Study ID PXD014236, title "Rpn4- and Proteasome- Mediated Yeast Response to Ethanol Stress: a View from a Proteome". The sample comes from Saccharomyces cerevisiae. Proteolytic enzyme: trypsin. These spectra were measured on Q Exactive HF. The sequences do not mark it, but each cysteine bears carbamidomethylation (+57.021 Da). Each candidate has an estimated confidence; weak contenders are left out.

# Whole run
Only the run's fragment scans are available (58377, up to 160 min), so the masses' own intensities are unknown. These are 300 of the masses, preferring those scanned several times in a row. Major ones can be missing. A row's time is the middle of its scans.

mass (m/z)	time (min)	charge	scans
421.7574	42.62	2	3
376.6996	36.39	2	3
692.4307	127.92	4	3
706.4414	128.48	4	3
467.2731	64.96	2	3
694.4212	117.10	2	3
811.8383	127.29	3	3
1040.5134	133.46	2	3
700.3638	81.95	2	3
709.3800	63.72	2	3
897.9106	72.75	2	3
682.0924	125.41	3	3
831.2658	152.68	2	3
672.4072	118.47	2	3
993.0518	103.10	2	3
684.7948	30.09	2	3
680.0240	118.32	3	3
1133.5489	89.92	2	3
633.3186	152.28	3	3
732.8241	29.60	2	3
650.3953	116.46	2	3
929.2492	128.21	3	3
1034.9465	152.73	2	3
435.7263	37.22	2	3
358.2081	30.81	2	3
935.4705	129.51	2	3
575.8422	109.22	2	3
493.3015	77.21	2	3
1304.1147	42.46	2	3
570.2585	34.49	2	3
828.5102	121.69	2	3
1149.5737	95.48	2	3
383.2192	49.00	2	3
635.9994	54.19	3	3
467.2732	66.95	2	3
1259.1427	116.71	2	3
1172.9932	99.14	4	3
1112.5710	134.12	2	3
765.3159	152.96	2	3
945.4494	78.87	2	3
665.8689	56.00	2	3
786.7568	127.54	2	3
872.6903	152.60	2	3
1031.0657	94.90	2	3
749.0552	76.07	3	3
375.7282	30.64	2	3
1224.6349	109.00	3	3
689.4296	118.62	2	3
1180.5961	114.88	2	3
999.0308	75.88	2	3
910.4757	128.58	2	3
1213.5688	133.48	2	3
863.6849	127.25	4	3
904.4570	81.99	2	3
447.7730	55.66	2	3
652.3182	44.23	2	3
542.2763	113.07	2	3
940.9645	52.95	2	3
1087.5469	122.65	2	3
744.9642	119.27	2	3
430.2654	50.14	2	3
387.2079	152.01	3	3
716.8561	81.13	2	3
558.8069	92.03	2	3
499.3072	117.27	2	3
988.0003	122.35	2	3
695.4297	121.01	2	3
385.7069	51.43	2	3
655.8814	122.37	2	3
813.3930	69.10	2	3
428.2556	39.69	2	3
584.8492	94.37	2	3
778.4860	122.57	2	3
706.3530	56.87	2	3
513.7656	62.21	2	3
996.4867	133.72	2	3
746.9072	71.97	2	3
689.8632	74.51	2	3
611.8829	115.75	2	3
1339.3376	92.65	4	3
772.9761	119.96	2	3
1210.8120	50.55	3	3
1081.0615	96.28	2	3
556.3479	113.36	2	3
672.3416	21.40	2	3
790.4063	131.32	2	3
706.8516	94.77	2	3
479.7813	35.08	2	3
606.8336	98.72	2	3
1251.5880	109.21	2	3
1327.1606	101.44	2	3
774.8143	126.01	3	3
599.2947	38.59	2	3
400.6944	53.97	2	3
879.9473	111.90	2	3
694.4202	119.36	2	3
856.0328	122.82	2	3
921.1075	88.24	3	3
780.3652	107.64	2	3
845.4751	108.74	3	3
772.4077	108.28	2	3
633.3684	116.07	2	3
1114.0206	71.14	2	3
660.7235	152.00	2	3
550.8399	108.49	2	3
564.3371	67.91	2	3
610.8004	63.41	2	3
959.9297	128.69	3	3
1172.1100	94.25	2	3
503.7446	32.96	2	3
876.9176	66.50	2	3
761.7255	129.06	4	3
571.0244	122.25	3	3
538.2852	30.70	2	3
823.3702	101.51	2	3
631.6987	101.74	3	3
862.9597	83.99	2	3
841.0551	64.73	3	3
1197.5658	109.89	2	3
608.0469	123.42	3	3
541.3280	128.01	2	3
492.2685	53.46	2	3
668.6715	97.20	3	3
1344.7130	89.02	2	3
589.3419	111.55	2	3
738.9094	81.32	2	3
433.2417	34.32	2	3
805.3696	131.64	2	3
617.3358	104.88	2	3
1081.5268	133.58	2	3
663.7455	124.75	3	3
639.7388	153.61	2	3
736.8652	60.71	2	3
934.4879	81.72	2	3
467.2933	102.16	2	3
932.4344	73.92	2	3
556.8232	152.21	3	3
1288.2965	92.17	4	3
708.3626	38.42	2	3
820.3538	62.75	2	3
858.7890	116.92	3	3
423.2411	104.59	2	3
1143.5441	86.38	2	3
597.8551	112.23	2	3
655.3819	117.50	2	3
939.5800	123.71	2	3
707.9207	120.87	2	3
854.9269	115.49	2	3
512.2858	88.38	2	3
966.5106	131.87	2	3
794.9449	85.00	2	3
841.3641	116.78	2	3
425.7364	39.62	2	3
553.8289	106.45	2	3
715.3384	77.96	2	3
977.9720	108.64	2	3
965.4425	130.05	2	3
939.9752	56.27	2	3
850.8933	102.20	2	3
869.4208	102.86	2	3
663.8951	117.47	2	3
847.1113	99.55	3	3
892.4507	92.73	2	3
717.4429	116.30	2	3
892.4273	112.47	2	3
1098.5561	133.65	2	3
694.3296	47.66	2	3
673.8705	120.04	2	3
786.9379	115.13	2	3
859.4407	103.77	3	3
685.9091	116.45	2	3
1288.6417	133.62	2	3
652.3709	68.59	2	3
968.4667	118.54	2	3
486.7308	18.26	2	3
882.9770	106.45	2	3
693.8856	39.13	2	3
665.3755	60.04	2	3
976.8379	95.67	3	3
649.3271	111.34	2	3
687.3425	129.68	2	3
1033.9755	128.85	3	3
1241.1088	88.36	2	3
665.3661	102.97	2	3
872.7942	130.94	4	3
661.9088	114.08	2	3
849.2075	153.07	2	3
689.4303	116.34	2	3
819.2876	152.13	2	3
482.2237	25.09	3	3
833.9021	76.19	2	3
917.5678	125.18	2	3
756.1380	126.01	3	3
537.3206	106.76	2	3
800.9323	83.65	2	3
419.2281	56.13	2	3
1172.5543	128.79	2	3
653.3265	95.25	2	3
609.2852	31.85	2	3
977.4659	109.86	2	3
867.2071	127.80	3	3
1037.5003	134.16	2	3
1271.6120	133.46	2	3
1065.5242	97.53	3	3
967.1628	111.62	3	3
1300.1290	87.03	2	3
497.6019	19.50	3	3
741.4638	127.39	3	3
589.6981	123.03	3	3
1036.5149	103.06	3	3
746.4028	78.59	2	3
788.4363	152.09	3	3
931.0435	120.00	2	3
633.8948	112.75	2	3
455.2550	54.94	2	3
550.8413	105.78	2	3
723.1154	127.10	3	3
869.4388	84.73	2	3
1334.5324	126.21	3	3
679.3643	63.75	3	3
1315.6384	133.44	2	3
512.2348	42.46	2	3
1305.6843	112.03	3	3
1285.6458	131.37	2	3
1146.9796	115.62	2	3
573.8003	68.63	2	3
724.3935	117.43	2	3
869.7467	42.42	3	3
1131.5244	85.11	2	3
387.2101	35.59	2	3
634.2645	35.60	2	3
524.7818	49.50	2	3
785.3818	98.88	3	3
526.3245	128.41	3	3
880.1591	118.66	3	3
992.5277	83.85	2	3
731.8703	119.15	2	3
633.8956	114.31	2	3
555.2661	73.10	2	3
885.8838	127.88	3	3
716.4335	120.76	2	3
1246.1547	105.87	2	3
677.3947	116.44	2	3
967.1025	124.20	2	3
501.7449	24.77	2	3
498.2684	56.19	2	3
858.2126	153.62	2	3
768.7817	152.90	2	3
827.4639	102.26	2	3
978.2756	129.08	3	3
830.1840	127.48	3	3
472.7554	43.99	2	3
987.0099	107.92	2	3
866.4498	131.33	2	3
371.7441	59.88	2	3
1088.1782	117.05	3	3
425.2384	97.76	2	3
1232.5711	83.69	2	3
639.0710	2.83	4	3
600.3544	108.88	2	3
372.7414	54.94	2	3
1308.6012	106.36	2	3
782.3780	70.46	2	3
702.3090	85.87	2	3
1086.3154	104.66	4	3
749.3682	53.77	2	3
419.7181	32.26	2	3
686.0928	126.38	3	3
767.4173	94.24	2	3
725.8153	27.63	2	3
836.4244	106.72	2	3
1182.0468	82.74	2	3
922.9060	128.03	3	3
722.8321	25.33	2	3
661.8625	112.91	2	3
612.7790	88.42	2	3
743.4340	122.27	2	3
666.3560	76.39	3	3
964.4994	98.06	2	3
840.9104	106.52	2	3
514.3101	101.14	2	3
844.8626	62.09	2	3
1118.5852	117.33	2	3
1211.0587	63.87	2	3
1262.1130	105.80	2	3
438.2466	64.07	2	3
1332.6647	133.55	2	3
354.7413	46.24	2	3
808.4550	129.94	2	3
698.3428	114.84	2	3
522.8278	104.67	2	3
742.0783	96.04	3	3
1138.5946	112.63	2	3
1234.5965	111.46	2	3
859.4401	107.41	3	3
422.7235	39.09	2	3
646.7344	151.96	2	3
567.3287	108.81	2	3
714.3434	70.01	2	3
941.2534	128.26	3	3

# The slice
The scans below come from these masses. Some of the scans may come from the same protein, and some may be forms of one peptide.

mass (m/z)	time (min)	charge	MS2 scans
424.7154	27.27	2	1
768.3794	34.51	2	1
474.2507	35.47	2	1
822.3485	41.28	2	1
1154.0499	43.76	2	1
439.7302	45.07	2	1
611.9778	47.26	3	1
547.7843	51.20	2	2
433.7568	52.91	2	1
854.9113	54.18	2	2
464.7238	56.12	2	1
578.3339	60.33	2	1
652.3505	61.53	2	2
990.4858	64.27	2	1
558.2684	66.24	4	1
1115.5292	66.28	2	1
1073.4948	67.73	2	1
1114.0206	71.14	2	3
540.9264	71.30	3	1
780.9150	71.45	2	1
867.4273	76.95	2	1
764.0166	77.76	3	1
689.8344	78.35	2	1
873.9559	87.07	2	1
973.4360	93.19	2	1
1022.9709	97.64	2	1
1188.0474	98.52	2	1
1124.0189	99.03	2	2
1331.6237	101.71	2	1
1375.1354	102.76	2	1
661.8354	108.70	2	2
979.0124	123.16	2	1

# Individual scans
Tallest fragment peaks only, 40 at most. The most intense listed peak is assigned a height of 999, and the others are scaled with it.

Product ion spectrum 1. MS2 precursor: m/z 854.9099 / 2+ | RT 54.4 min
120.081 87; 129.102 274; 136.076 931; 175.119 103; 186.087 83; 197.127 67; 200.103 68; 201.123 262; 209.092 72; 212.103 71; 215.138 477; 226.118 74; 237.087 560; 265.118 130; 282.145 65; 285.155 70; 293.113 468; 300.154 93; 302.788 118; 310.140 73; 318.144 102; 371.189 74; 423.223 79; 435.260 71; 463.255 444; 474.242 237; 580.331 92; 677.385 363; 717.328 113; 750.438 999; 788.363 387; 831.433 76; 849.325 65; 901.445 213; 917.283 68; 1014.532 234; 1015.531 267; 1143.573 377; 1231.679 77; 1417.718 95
Peak labels: immonium Y 136.076; b2 293.113; y7 788.363; y10 1143.573; y9+i 1015.531; y4 474.242; y9 1014.532; y8 901.445; a2 265.118; y6 717.328; y1 175.119
Best match: YESSVEIIANEQGNR (99%)
From: Ribosome-associated molecular chaperone SSB2 (SSB2, P40150) (or a close relative)

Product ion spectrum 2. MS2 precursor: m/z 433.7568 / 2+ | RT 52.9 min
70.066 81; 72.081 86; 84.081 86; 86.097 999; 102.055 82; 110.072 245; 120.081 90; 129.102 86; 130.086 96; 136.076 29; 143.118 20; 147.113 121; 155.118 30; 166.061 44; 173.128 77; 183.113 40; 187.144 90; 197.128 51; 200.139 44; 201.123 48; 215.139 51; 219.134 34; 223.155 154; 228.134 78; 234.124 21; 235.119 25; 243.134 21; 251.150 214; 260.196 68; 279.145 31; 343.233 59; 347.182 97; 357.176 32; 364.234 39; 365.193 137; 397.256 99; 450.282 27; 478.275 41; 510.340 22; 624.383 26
Peak labels: immonium L/I 86.097; immonium H 110.072; internal IH 251.150; internal IH-28 223.155; internal NIH 365.193; y1 147.113; y3 397.256; y1-17 130.086; immonium K-17 84.081; y1-18 129.102; a1 102.055; internal LN 228.134; y2 260.196; a2 215.139; internal LN-28 200.139; internal LNIH 478.275; internal IHI 364.234; b3 357.176; y5 624.383; y4 510.340; b2 243.134
Best match: [Acetyl]-SLNIHIK (99%)
From: Ubiquitin domain-containing protein DSK2 (DSK2, P48510)

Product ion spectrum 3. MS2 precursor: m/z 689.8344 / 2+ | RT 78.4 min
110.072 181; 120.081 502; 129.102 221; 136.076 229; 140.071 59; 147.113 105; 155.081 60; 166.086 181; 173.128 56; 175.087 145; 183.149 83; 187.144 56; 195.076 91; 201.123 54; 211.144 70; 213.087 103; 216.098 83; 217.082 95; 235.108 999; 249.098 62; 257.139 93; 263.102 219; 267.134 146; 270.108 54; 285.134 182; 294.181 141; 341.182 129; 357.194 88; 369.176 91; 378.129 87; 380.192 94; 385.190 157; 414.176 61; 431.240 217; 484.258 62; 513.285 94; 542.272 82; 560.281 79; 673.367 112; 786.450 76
Peak labels: a2 235.108; immonium F 120.081; y1-18 129.102; b2 263.102; y3 431.240; internal HF 285.134; immonium H 110.072; y2 294.181; y5 673.367; y1 147.113; internal DT 217.082; internal LEH 380.192; internal HF-28 257.139; b3 378.129; internal TN 216.098; y4-18 542.272; y4 560.281; y6 786.450; internal EHF 414.176
Best match: DFDTNLLEHFK (99%)
From: Ribosome-associated molecular chaperone SSB2 (SSB2, P40150) (or a close relative)

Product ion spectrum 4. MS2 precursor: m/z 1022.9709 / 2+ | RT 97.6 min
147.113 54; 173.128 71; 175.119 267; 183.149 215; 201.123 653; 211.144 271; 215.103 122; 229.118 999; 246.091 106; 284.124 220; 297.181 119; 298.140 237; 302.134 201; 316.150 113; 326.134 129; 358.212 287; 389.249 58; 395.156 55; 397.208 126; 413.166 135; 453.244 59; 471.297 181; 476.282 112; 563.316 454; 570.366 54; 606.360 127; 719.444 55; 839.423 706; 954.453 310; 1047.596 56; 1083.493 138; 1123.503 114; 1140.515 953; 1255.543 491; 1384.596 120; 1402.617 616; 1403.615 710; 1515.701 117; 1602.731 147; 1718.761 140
Peak labels: b2 229.118; y10 1140.515; y12+i 1403.615; y7 839.423; a2 201.123; y12 1402.617; y11 1255.543; y5 563.316; y8 954.453; y1 175.119; internal DSL-18 298.140; internal VDS-18 284.124; internal VDS 302.134; y14 1602.731; y9 1083.493; internal VD 215.103; y12-18 1384.596; y13 1515.701; internal DSL 316.150; y4 476.282; y3 389.249
Best match: VEVDSLFDGEDFESSLTR (99%)
From: Ribosome-associated molecular chaperone SSB2 (SSB2, P40150) (or a close relative)

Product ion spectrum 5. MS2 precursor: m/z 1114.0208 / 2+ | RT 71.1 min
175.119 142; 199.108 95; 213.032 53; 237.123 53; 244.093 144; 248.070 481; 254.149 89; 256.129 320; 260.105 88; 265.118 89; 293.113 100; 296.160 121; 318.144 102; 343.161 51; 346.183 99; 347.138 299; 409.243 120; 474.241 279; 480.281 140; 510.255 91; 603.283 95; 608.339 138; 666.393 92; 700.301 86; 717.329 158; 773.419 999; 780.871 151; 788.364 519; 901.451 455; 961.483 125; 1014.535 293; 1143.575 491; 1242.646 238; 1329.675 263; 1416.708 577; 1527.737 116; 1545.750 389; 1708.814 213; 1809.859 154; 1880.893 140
Relative to scan 1, this peptide measures about 518.22 Da heavier. Recurring here: scan 1's y1, y4, y6, y7, y8, y9 and y10.
Peak labels: y13 1416.708; y7 788.364; y10 1143.575; b2 248.070; y8 901.451; y14 1545.750; b3 347.138; y9 1014.535; y4 474.241; y12 1329.675; y11 1242.646; y15 1708.814; y6 717.329; y16 1809.859; internal NE 244.093; y1 175.119; y17 1880.893; y14-18 1527.737; internal YE 293.113; y3 346.183; y5 603.283; internal TY 265.118; internal CV 260.105; y6-17 700.301; internal TY-28 237.123
Best match: SCVATYESSVEIIANEQGNR (99%)
From: Ribosome-associated molecular chaperone SSB2 (SSB2, P40150) (or a close relative)

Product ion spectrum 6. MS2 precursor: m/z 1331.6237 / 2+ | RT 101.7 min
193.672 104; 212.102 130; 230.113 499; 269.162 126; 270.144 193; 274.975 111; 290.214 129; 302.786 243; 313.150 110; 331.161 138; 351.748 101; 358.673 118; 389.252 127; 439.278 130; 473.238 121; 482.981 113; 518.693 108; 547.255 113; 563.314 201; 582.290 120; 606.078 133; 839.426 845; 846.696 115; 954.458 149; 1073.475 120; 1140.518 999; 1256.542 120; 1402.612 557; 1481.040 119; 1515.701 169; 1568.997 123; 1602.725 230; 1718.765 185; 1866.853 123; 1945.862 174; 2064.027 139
Against scan 4, the neutral mass is about 617.31 Da heavier. Shared peaks include scan 4's y3, y5, y7, y8, y10, y12, y13 and y14.
Peak labels: y10 1140.518; y7 839.426; y12 1402.612; internal TQ 230.113; y14 1602.725; y5 563.314; b3-18 270.144; y17 1945.862; y13 1515.701; y8 954.458; internal TQT 331.161; internal TQ-18 212.102; y3 389.252; internal TQT-18 313.150
Best match: SVTQTTVEVDSLFDGEDFESSLTR (90%)
From: Ribosome-associated molecular chaperone SSB2 (SSB2, P40150) (or a close relative)

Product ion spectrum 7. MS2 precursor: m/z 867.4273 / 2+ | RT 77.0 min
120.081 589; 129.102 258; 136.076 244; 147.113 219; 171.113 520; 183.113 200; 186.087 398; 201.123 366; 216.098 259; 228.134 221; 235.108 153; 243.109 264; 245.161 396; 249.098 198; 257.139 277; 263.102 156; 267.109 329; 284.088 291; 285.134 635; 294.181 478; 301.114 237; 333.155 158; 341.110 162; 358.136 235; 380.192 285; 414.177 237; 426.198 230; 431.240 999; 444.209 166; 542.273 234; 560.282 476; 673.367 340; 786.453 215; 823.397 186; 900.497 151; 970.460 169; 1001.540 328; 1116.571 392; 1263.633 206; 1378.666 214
Relative to scan 3, the neutral mass is about 355.19 Da heavier. Shared peaks include scan 3's y1, y2, y3, y4, y5 and y6.
Peak labels: y3 431.240; internal HF 285.134; immonium F 120.081; b2 171.113; y2 294.181; y4 560.282; internal GQ 186.087; y9 1116.571; y5 673.367; internal EH 267.109; y8 1001.540; internal LEH 380.192; internal HF-28 257.139; internal GGQ 243.109; internal TN 216.098; y1-18 129.102; internal GQD 301.114; internal EHF 414.177; internal GGQD 358.136; y4-18 542.273; b3 228.134; y1 147.113; y6 786.453; y11 1378.666; y10 1263.633; internal EH-18 249.098; internal DTNL 444.209; internal DF 263.102; internal DF-28 235.108; y7 900.497
Best match: LGGQDFDTNLLEHFK (99%)
From: Ribosome-associated molecular chaperone SSB2 (SSB2, P40150) (or a close relative)

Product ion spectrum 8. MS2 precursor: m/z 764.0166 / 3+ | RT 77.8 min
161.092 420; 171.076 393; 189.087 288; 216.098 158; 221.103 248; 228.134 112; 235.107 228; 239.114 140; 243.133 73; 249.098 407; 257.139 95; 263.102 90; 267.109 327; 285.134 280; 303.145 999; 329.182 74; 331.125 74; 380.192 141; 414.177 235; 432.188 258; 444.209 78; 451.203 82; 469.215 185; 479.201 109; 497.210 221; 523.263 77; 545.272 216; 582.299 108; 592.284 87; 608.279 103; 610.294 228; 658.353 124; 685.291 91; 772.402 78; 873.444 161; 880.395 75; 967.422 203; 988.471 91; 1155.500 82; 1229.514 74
Peak labels: y2 303.145; a2 161.092; internal EH-18 249.098; b2-18 171.076; internal EH 267.109; b2 189.087; y2-18 285.134; y3 432.188; internal TH-18 221.103; y3-18 414.177; internal DF-28 235.107; y4 545.272; y7 873.444; internal NT 216.098; internal LEH 380.192; internal TH 239.114; y5 658.353; internal NL 228.134; b7 685.291; y8 988.471; internal DF 263.102; b12 1155.500; internal DTNL 444.209; y6 772.402; internal DTN 331.125; internal TNL 329.182; internal LE 243.133
Best match: STSGNTHLGGQDFDTNLLEHF (99%)
From: Ribosome-associated molecular chaperone SSB2 (SSB2, P40150) (or a close relative)

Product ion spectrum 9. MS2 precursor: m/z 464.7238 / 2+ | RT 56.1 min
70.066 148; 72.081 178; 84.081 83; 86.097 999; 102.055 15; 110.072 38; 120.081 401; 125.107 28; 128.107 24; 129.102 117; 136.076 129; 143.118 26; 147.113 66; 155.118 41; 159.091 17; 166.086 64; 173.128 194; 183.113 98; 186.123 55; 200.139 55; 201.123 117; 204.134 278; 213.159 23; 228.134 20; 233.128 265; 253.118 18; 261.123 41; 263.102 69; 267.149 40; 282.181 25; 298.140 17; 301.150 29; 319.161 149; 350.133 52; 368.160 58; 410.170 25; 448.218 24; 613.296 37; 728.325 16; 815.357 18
Peak labels: immonium L/I 86.097; immonium F 120.081; y2 204.134; a2 173.128; y3 319.161; b2 201.123; y1-18 129.102; b2-18 183.113; immonium K-17 84.081; internal DF 263.102; y1 147.113; y2-18 186.123; internal SDF 350.133; y5 613.296; y3-18 301.150; internal DFF 410.170; y4-18 448.218; y7 815.357; b3-18 298.140; y6 728.325
Best match: LSDFFDGK (99%)
From: Ribosome-associated molecular chaperone SSB2 (SSB2, P40150) (or a close relative)

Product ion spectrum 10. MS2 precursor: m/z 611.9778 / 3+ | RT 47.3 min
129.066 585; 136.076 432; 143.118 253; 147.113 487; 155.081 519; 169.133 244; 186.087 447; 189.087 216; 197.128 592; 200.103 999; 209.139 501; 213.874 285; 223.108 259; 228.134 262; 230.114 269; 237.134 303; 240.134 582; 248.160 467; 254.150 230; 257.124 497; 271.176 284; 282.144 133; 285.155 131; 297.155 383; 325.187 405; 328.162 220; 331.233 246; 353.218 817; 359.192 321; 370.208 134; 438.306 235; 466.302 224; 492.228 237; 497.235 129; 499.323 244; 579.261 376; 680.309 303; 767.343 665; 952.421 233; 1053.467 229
Peak labels: b3 200.103; y7 767.343; b2 129.066; internal QGA 257.124; y1 147.113; y2 248.160; y5 579.261; y3-18 359.192; y6 680.309; y4 492.228; y9 952.421; y10 1053.467; internal AAVQ 370.208; internal VQG 285.155
Best match: GAAVQGAILTGQSTSDETK (99%)
From: Ribosome-associated molecular chaperone SSB2 (SSB2, P40150) (or a close relative)

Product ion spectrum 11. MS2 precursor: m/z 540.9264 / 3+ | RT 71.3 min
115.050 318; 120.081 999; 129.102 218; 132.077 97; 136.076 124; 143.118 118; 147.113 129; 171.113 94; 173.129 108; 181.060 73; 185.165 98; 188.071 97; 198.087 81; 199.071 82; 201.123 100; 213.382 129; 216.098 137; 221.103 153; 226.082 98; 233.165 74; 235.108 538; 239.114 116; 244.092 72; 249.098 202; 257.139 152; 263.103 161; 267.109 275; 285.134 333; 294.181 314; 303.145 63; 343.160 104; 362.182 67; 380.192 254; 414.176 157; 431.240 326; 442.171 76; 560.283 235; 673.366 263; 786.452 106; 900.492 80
Against scan 7, this peptide measures about 113.08 Da lighter. Recurring here: that scan's y1, y2, y3, y4, y5, y6 and y7. Moved by the same mass: scan 7's b3 to 115.050 (b2 here).
Peak labels: immonium F 120.081; y3 431.240; b2 115.050; y2 294.181; y5 673.366; internal LEH 380.192; y4 560.283; y1-18 129.102; internal EHF 414.176; y1 147.113; y6 786.452; b3-17 226.082; y7 900.492; internal LEH-18 362.182
Best match: GGQDFDTNLLEHFK (99%)
From: Ribosome-associated molecular chaperone SSB2 (SSB2, P40150) (or a close relative)

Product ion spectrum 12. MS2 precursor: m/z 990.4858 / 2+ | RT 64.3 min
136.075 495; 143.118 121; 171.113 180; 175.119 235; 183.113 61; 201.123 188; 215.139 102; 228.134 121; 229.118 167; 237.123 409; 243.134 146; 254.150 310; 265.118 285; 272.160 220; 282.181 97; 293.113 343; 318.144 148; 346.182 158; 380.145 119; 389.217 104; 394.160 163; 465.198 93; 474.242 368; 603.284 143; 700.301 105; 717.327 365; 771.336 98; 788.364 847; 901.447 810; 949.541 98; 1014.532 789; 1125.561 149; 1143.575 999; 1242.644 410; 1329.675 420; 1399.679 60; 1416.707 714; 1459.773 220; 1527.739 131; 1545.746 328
Against scan 5, this peptide measures about 247.07 Da lighter. Shared peaks include scan 5's y7, y8, y9, y10, y11, y12, y13 and y14.
Peak labels: y10 1143.575; y7 788.364; y8 901.447; y9 1014.532; y13 1416.707; immonium Y 136.075; y12 1329.675; y11 1242.644; internal TY-28 237.123; y4 474.242; y6 717.327; internal YE 293.113; y14 1545.746; b3-18 254.150; internal TY 265.118; y1 175.119; b3 272.160; internal VE-28 201.123; b2 171.113; internal VE 229.118; internal TYE 394.160; y3 346.182; y10-18 1125.561; internal EI 243.134; y5 603.284; y14-18 1527.739; a2 143.118; internal YES 380.145; y6-17 700.301; internal EI-28 215.139; y7-17 771.336; internal ATYE 465.198; y13-17 1399.679
Best match: VATYESSVEIIANEQGNR (99%)
From: Ribosome-associated molecular chaperone SSB2 (SSB2, P40150) (or a close relative)

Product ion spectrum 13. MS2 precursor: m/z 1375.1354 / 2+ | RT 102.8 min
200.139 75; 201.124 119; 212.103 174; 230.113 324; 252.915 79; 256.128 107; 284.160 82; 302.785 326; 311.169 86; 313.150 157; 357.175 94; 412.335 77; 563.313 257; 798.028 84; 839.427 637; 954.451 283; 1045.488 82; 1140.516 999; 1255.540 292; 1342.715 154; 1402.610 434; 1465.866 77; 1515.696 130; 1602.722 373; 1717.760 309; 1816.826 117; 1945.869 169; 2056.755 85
Against scan 6, the neutral mass is about 87.02 Da heavier. Shared peaks include that scan's y5, y7, y8, y10, y12, y13, y14 and y17.
Peak labels: y10 1140.516; y7 839.427; y12 1402.610; y14 1602.722; internal TQ 230.113; y15 1717.760; y11 1255.540; y8 954.451; y5 563.313; internal TQ-18 212.103; y17 1945.869; y13 1515.696; internal VT 201.124; y16 1816.826; b3-18 256.128; b4-18 357.175
Best match: SSVTQTTVEVDSLFDGEDFESSLTR (90%)
From: Ribosome-associated molecular chaperone SSB2 (SSB2, P40150) (or a close relative)

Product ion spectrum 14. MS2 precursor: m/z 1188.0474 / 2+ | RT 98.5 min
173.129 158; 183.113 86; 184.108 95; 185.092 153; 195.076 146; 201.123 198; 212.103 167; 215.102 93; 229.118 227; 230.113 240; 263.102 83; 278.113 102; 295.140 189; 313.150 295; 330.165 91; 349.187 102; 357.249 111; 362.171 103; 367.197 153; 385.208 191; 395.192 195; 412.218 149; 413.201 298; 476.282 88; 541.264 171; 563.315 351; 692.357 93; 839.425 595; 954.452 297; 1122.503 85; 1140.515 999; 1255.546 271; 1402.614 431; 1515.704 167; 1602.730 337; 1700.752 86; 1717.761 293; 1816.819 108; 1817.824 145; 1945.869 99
Compared with scan 6, this peptide measures about 287.15 Da lighter. The peaks in common include that scan's y5, y7, y8, y10, y12, y13, y14 and y17.
Peak labels: y10 1140.515; y7 839.425; y12 1402.614; y5 563.315; y14 1602.730; b4-17 413.201; y8 954.452; b3-18 313.150; y15 1717.761; y11 1255.546; b2 230.113; internal VE 229.118; internal TV 201.123; b5-18 541.264; y13 1515.704; b2-18 212.103; internal TV-28 173.129; b4-18 412.218; y16+i 1817.824; y16 1816.819; y17 1945.869; internal VD 215.102; y6 692.357; internal TVE 330.165; y4 476.282; internal TV-18 183.113; y10-18 1122.503; internal FD 263.102
Best match: QTTVEVDSLFDGEDFESSLTR (99%)
From: Ribosome-associated molecular chaperone SSB2 (SSB2, P40150) (or a close relative)

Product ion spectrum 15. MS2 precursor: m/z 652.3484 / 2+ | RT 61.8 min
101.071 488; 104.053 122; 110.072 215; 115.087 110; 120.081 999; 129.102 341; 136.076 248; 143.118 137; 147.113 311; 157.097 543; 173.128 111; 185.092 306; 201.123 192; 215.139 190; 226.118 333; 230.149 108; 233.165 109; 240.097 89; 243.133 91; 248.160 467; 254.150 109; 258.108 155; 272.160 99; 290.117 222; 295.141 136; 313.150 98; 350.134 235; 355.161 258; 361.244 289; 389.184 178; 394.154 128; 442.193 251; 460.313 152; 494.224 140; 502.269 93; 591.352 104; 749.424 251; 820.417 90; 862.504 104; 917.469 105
Peak labels: a2 157.097; immonium Q 101.071; y2 248.160; y1-18 129.102; y1 147.113; b2 185.092; y3 361.244; internal PQE 355.161; b4 442.193; y7 749.424; internal SAM 290.117; internal SAMV 389.184; y4 460.313; b3-18 295.141; immonium M 104.053; internal ISA-18 254.150; y2-18 230.149; y5 591.352; y8 862.504; internal ISA 272.160; b3 313.150
Best match: SPQEISAMVLTK (99%)
From: Ribosome-associated molecular chaperone SSB2 (SSB2, P40150) (or a close relative)

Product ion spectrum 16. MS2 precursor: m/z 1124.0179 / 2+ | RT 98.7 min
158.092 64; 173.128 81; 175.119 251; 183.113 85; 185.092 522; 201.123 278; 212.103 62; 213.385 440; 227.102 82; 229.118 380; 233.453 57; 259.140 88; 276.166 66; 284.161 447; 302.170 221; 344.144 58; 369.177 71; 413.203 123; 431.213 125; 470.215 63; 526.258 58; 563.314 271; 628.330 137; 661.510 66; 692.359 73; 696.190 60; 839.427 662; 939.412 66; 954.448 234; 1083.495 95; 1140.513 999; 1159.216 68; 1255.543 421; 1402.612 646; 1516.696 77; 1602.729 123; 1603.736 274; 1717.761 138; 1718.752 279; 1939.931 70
Compared with scan 14, the neutral mass is about 128.06 Da lighter. Recurring here: that scan's y6, y7, y8, y10, y11, y12, y14 and y15.
Peak labels: y10 1140.513; y7 839.427; y12 1402.612; b2-18 185.092; b3-18 284.161; y11 1255.543; internal VE 229.118; y15+i 1718.752; internal TV 201.123; y5 563.314; y1 175.119; y8 954.448; b3 302.170; y15 1717.761; b4 431.213; b4-18 413.203; y14 1602.729; y9 1083.495; y2-17 259.140; internal TV-18 183.113; internal TV-28 173.128; y6 692.359; y2 276.166; y1-17 158.092; internal EVD 344.144
Best match: TTVEVDSLFDGEDFESSLTR (99%)
From: Ribosome-associated molecular chaperone SSB2 (SSB2, P40150) (or a close relative)

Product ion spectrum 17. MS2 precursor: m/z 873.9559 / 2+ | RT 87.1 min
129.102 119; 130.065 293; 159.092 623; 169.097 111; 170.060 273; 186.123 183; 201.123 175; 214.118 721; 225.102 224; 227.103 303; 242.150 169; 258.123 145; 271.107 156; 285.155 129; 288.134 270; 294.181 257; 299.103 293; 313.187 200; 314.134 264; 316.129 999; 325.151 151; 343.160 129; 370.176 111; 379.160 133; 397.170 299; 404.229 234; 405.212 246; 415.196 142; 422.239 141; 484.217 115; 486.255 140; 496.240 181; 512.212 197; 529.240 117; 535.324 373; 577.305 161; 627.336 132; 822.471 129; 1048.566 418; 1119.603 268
Peak labels: b2 316.129; internal VN 214.118; immonium W 159.092; y9 1048.566; y4 535.324; internal PE 227.103; a2 288.134; y10 1119.603; internal PES 314.134; y2 294.181; y3-17 405.212; y3-18 404.229; internal VNV 313.187; b4-17 512.212; internal VN-28 186.123; internal TV 201.123; internal LQ 242.150; internal EVN-18 325.151; b3 415.196; y3 422.239; internal PESTVL 627.336; internal EVN 343.160; y7 822.471; internal NVA 285.155; y1-18 129.102; b4 529.240; internal AP 169.097
Best match: WEVNVAPESTVLQFK (99%)
From: Ubiquitin domain-containing protein DSK2 (DSK2, P48510)

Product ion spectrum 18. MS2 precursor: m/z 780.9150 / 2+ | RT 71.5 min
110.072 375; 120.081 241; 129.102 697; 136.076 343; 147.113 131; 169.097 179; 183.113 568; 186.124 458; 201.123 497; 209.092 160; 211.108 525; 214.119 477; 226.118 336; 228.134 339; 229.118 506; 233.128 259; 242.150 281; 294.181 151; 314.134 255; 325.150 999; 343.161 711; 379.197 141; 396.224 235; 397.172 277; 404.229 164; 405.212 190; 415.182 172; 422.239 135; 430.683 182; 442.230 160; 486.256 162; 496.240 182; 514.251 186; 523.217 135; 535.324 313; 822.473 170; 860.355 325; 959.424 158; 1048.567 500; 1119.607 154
Compared with scan 17, the neutral mass is about 186.08 Da lighter. The peaks in common include that scan's y2, y3, y4, y7, y9 and y10. Moved by the same mass: that scan's b3 to 229.118 (b2 here), b4 to 343.161 (b3 here).
Peak labels: b3-18 325.150; b3 343.161; y1-18 129.102; b2-18 211.108; b2 229.118; y9 1048.567; a2 201.123; internal VN 214.119; internal VN-28 186.124; y4 535.324; internal LQ 242.150; internal PES 314.134; immonium F 120.081; y3-17 405.212; internal PESTV 514.251; b5-17 496.240; internal AP 169.097; internal PEST 415.182; y7 822.473; y3-18 404.229; b4 442.230; y10 1119.607; y2 294.181; y3 422.239; y1 147.113
Best match: EVNVAPESTVLQFK (99%)
From: Ubiquitin domain-containing protein DSK2 (DSK2, P48510)

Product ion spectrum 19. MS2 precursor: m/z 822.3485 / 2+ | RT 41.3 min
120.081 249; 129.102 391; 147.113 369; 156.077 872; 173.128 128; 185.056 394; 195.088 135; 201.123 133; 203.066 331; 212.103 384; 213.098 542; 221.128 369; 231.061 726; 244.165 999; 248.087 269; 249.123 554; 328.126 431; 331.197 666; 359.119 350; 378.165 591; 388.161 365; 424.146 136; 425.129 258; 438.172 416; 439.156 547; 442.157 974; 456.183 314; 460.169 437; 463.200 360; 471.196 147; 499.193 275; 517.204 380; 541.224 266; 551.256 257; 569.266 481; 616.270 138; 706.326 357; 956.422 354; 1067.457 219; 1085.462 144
Peak labels: b4-18 442.157; y1 156.077; b2 231.061; y4-17 439.156; y2 213.098; y5 569.266; b4 460.169; y3 328.126; y4-18 438.172; internal ESYH 517.204; internal SYH 388.161; y6 706.326; y8 956.422; b3 359.119; a2 203.066; y4 456.183; b5-18 541.224; y5-18 551.256; y9-18 1067.457; y9 1085.462; y2-18 195.088; internal TV 201.123; internal TV-28 173.128
Best match: DDQTVESYHIQDGH (99%)
From: Ubiquitin domain-containing protein DSK2 (DSK2, P48510)

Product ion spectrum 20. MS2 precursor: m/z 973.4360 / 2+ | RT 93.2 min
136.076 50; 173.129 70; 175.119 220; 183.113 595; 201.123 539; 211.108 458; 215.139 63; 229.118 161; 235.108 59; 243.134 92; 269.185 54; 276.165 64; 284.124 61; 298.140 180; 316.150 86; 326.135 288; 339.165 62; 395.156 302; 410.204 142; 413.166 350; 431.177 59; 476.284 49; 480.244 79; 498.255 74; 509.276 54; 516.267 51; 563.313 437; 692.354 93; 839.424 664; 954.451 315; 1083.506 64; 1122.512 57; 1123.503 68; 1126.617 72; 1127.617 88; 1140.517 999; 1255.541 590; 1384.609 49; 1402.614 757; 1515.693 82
Relative to scan 4, this peptide measures about 99.07 Da lighter. The peaks in common include scan 4's y4, y5, y7, y8, y10, y11, y12 and y13.
Peak labels: y10 1140.517; y12 1402.614; y7 839.424; y11 1255.541; a2 201.123; b2-18 211.108; y5 563.313; b4-18 413.166; y8 954.451; b3-18 326.135; y1 175.119; b2 229.118; y6 692.354; a3 316.150; y13 1515.693; y2 276.165; internal LT 215.139; b4 431.177; y10-18 1122.512; y4 476.284; y12-18 1384.609
Best match: EVDSLFDGEDFESSLTR (99%)
From: Ribosome-associated molecular chaperone SSB2 (SSB2, P40150) (or a close relative)

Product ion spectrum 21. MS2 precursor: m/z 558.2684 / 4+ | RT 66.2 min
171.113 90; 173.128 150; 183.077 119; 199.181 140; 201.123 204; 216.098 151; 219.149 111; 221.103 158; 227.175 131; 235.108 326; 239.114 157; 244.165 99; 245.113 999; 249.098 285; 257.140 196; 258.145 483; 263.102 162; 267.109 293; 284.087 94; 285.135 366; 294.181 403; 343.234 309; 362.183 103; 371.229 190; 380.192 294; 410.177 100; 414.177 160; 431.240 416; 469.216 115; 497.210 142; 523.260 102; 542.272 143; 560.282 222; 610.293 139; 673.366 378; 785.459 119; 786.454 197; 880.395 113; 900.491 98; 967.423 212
Compared with scan 7, the neutral mass is about 496.20 Da heavier. The peaks in common include that scan's y2, y3, y4, y5, y6 and y7.
Peak labels: y3 431.240; y2 294.181; y5 673.366; internal LEH 380.192; y4 560.282; b10 967.423; y6 786.454; internal EHF 414.177; y4-18 542.272; b5 497.210; b6 610.293; a5 469.216; internal LEH-18 362.183; internal GNTH 410.177; y7 900.491
Best match: SGNTHLGGQDFDTNLLEHFK (90%)
From: Ribosome-associated molecular chaperone SSB2 (SSB2, P40150) (or a close relative)

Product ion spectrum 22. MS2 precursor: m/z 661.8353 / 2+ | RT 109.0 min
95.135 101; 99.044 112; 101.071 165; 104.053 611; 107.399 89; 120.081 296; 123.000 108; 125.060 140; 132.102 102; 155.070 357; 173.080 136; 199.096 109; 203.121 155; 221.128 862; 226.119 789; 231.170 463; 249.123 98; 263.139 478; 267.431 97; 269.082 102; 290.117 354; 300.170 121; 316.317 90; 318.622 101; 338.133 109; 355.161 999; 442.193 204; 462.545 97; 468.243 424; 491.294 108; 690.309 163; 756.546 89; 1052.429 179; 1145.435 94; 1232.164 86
Peak labels: internal PQE 355.161; a2 221.128; immonium M 104.053; y2 231.170; internal PQEI 468.243; internal SAM 290.117; immonium F 120.081; internal SPQE 442.193; immonium Q 101.071; b6 690.309; y1 132.102; b2 249.123
Best match: TFSPQEISAMVL (75%) / anything else (25%)
From: Ribosome-associated molecular chaperone SSB2 (SSB2, P40150) (or a close relative), if the peptide is right

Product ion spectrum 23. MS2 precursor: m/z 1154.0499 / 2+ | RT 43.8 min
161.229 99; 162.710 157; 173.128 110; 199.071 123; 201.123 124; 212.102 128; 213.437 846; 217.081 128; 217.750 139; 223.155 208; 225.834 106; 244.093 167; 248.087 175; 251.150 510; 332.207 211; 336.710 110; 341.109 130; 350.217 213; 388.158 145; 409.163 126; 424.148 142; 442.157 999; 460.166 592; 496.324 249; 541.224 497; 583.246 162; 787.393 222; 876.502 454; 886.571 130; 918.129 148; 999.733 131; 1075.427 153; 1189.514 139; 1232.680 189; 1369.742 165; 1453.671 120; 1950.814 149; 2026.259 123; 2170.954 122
Relative to scan 19, this peptide measures about 663.40 Da heavier. The peaks in common include that scan's b4. Shifted by that mass: scan 19's y2 to 876.502 (y8 here), y5 to 1232.680 (y11 here), y6 to 1369.742 (y12 here).
Peak labels: b4-18 442.157; b4 460.166; b5-18 541.224; y8 876.502; y4 496.324; internal VHL 350.217; y11 1232.680; y12 1369.742; b9 1075.427; internal SYH 388.158; b3-18 341.109
Best match: DDQTVESYHIQDGHSVHLVK (90%)
From: Ubiquitin domain-containing protein DSK2 (DSK2, P48510)

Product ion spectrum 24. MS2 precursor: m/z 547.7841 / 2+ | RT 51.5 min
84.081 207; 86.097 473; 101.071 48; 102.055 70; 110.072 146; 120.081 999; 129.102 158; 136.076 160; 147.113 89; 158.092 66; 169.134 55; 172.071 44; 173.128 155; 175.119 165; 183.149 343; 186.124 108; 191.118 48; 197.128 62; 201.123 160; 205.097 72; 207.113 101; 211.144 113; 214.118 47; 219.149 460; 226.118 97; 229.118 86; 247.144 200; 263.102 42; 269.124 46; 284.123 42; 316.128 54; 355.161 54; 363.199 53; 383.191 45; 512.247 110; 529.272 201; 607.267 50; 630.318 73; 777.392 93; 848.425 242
Peak labels: immonium F 120.081; a2 219.149; y7 848.425; y4 529.272; b2 247.144; y1 175.119; y4-17 512.247; internal PQ 226.118; y6 777.392; y5 630.318; immonium E 102.055; y1-17 158.092; internal PQE 355.161; immonium Q 101.071
Best match: FVAFTPQER (99%)
From: Ribosome-associated molecular chaperone SSB2 (SSB2, P40150)

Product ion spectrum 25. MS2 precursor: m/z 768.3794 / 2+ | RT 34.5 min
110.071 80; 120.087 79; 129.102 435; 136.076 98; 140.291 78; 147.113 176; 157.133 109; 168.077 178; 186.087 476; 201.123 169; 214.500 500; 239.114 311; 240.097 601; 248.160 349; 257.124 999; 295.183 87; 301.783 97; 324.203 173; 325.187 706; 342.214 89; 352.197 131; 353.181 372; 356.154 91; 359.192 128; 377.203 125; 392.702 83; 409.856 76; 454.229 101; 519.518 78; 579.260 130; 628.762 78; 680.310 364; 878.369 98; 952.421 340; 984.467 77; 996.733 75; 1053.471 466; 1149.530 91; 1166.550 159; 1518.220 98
Relative to scan 10, this peptide measures about 298.17 Da lighter. Recurring here: that scan's y1, y2, y5, y6, y9 and y10.
Peak labels: b3 257.124; b3-17 240.097; b2 186.087; y10 1053.471; y1-18 129.102; b4-17 353.181; y6 680.310; y2 248.160; y9 952.421; b3-18 239.114; b2-18 168.077; y1 147.113; y11 1166.550; b4-18 352.197; y5 579.260; y3-18 359.192; y3 377.203; y8-17 878.369; y11-17 1149.530
Best match: QGAILTGQSTSDETK (99%)
From: Ribosome-associated molecular chaperone SSB2 (SSB2, P40150) (or a close relative)

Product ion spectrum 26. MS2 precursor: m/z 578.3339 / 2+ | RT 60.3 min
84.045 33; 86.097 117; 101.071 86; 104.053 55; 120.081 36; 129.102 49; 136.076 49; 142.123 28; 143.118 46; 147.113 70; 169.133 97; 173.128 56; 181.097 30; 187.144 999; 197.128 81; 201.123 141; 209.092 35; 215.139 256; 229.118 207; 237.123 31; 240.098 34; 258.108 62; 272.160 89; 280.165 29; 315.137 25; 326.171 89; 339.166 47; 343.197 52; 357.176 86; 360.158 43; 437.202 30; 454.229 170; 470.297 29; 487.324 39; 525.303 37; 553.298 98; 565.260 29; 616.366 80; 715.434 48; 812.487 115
Peak labels: a2 187.144; b2 215.139; internal VE 229.118; internal PVEQ 454.229; internal VE-28 201.123; immonium L/I 86.097; y7 812.487; internal PVEQV 553.298; b3-18 326.171; internal VEQ 357.176; immonium Q 101.071; b2-18 197.128; y5 616.366; y1 147.113; internal EQ 258.108; y1-18 129.102; y6 715.434; internal VEQ-18 339.166; y4 487.324; internal EQ-18 240.098; immonium E-18 84.045; y4-17 470.297
Best match: TLEPVEQVLK (99%)
From: Ribosome-associated molecular chaperone SSB2 (SSB2, P40150) (or a close relative)

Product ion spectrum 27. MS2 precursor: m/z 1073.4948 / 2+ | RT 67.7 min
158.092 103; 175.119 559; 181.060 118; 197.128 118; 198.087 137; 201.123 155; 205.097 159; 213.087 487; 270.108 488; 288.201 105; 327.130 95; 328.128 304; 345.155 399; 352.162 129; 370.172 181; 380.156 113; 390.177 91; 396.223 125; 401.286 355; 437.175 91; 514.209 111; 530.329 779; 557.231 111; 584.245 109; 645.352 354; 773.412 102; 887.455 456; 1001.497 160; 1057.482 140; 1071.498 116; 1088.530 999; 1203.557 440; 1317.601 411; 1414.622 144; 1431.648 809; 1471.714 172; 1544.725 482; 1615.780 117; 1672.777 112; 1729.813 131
Peak labels: y9 1088.530; y12 1431.648; y4 530.329; y1 175.119; internal GPD 270.108; internal PD 213.087; y13 1544.725; y7 887.455; y10 1203.557; y11 1317.601; y3 401.286; y5 645.352; y8 1001.497; b2 205.097; y12-17 1414.622; y16 1729.813; y14 1615.780; y9-17 1071.498; y15 1672.777; b7-18 584.245; y2 288.201; y1-17 158.092; y6 773.412; internal GPDG 327.130
Best match: FGPDGGALNNDSNNQDELLR (99%)
From: Ubiquitin domain-containing protein DSK2 (DSK2, P48510)

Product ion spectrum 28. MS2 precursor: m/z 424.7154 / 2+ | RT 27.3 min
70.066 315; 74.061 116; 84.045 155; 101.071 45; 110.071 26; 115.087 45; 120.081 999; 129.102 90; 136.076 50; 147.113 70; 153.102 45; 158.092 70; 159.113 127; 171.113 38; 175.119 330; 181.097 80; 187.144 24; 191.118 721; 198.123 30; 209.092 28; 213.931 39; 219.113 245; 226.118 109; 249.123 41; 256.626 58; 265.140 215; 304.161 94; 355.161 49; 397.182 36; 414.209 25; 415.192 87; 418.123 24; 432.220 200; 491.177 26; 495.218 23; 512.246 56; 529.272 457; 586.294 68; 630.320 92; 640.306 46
Compared with scan 24, the neutral mass is about 246.14 Da lighter. Shared peaks include that scan's y1, y4 and y5.
Peak labels: immonium F 120.081; a2 191.118; y4 529.272; y1 175.119; immonium P 70.066; b2 219.113; y4^2 265.140; y3 432.220; immonium E-18 84.045; immonium T 74.061; internal PQ 226.118; y2 304.161; y5 630.320; y3-17 415.192; y1-17 158.092; y4-17^2 256.626; y4-17 512.246; internal PQE 355.161; immonium Q 101.071; internal FT 249.123; internal PQ-28 198.123; y3-18 414.209
Best match: AFTPQER (99%)
From: Ribosome-associated molecular chaperone SSB2 (SSB2, P40150)

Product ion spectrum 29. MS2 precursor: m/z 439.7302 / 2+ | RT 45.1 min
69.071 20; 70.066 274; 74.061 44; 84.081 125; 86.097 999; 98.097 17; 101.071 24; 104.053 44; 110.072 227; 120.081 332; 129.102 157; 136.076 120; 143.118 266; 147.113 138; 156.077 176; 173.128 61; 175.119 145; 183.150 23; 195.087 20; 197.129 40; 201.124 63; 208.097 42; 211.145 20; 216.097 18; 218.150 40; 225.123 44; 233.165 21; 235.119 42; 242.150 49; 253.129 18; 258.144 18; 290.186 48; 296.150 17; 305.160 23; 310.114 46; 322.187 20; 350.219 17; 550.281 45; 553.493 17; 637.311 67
Peak labels: immonium L/I 86.097; immonium F 120.081; immonium P 70.066; y1 175.119; y5 637.311; b2 242.150; y4 550.281; b2-17 225.123; immonium M 104.053; immonium Q 101.071; y2-17 305.160; y2 322.187; internal QS 216.097
Best match: LQSPMFR (55%) / anything else (45%)
From: Ubiquitin domain-containing protein DSK2 (DSK2, P48510), if the peptide is right

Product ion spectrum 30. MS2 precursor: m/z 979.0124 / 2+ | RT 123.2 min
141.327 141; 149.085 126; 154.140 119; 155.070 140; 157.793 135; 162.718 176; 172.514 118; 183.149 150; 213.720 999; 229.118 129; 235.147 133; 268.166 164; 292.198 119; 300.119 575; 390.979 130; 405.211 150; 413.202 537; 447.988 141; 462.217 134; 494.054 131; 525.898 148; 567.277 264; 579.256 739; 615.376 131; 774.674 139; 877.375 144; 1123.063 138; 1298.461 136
Peak labels: -
Best match: no confident match

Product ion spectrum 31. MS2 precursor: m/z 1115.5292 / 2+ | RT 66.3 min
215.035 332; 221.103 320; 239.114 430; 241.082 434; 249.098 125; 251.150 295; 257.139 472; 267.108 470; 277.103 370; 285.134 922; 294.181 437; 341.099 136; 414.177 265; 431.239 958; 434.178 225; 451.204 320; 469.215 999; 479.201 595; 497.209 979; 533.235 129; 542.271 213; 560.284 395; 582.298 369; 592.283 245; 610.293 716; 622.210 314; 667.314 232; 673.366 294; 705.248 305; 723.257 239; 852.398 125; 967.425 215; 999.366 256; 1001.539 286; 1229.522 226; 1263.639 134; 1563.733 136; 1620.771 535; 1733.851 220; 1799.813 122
Same neutral mass as scan 21, in a different charge state and at about the same time. Recurring here: that scan's b5, b6, b10, y2, y3, y4 and y5.
Peak labels: a5 469.215; b5 497.209; y3 431.239; internal HF 285.134; b6 610.293; b5-18 479.201; y14 1620.771; internal HF-28 257.139; internal EH 267.108; y2 294.181; internal TH 239.114; y4 560.284; a6 582.298; internal TH-18 221.103; internal HL 251.150; y5 673.366; y8 1001.539; internal EHF 414.177; b6-18 592.283; b7 667.314; b12 1229.522; y15 1733.851; b10 967.425; y4-18 542.271; y13 1563.733; y10 1263.639; internal EH-18 249.098; b9 852.398; b17 1799.813
Best match: SGNTHLGGQDFDTNLLEHFK (99%)
From: Ribosome-associated molecular chaperone SSB2 (SSB2, P40150) (or a close relative)

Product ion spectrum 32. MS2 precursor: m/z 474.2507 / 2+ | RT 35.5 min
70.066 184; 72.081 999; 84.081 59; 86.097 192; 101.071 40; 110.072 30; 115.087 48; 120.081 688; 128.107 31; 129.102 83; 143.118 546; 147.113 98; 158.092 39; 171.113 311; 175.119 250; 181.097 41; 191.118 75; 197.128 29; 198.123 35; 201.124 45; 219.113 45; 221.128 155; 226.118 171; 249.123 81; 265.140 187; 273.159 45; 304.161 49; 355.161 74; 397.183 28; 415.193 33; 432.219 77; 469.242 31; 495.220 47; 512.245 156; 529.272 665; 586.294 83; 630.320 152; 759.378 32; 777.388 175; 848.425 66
Relative to scan 28, this peptide measures about 99.07 Da heavier. The peaks in common include scan 28's y1, y2, y3, y4, y4^2 and y5.
Peak labels: immonium V 72.081; immonium F 120.081; y4 529.272; a2 143.118; b2 171.113; y1 175.119; y4^2 265.140; immonium P 70.066; y6 777.388; internal PQ 226.118; y4-17 512.245; internal FT-28 221.128; y5 630.320; internal FT 249.123; y3 432.219; internal AF-28 191.118; internal PQE 355.161; y7 848.425; y2 304.161; internal AF 219.113; immonium Q 101.071; y1-17 158.092; internal PQ-28 198.123; y3-17 415.193; y6-18 759.378
Best match: VAFTPQER (99%)
From: Ribosome-associated molecular chaperone SSB2 (SSB2, P40150)

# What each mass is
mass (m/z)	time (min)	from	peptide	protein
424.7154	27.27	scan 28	AFTPQER	SSB2
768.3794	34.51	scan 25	QGAILTGQSTSDETK	SSB2 (or a close relative)
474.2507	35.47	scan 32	VAFTPQER	SSB2
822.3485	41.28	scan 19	DDQTVESYHIQDGH	DSK2
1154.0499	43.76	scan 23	DDQTVESYHIQDGHSVHLVK	DSK2
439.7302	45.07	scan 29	LQSPMFR (uncertain)	DSK2, if the peptide is right
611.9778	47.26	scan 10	GAAVQGAILTGQSTSDETK	SSB2 (or a close relative)
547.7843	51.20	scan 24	FVAFTPQER	SSB2
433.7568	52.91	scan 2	[Acetyl]-SLNIHIK	DSK2
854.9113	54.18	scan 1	YESSVEIIANEQGNR	SSB2 (or a close relative)
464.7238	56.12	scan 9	LSDFFDGK	SSB2 (or a close relative)
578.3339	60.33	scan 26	TLEPVEQVLK	SSB2 (or a close relative)
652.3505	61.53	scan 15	SPQEISAMVLTK	SSB2 (or a close relative)
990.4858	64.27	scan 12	VATYESSVEIIANEQGNR	SSB2 (or a close relative)
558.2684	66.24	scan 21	SGNTHLGGQDFDTNLLEHFK	SSB2 (or a close relative)
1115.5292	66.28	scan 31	SGNTHLGGQDFDTNLLEHFK	SSB2 (or a close relative)
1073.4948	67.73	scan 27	FGPDGGALNNDSNNQDELLR	DSK2
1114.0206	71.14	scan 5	SCVATYESSVEIIANEQGNR	SSB2 (or a close relative)
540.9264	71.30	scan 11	GGQDFDTNLLEHFK	SSB2 (or a close relative)
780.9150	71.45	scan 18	EVNVAPESTVLQFK	DSK2
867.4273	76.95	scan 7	LGGQDFDTNLLEHFK	SSB2 (or a close relative)
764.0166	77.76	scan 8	STSGNTHLGGQDFDTNLLEHF	SSB2 (or a close relative)
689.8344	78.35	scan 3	DFDTNLLEHFK	SSB2 (or a close relative)
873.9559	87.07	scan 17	WEVNVAPESTVLQFK	DSK2
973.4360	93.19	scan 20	EVDSLFDGEDFESSLTR	SSB2 (or a close relative)
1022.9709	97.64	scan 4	VEVDSLFDGEDFESSLTR	SSB2 (or a close relative)
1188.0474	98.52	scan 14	QTTVEVDSLFDGEDFESSLTR	SSB2 (or a close relative)
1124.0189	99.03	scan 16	TTVEVDSLFDGEDFESSLTR	SSB2 (or a close relative)
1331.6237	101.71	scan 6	SVTQTTVEVDSLFDGEDFESSLTR	SSB2 (or a close relative)
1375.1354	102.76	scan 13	SSVTQTTVEVDSLFDGEDFESSLTR	SSB2 (or a close relative)
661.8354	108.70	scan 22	TFSPQEISAMVL (uncertain)	SSB2 (or a close relative), if the peptide is right
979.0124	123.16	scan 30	no label	-

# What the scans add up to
- Scans 1, 3, 4, 5, 6, 7, 8, 9, 10, 11, 12, 13, 14, 15, 16, 20, 21, 24, 25, 26, 28, 31 and 32: 22 peptides of Ribosome-associated molecular chaperone SSB2 (SSB2, P40150). These scans cover residues 19-38, 43-51, 117-128, 224-245, 278-302, 316-325, 353-360 and 375-393 of its 613 residues. 19 of the peptides could also come from a close relative. Scan 22 may belong here too.
- Scans 2, 17, 18, 19, 23 and 27: 6 peptides of Ubiquitin domain-containing protein DSK2 (DSK2, P48510). These scans cover residues 2-8, 14-28, 53-72 and 134-153 of its 373 residues. Scan 29 may belong here too.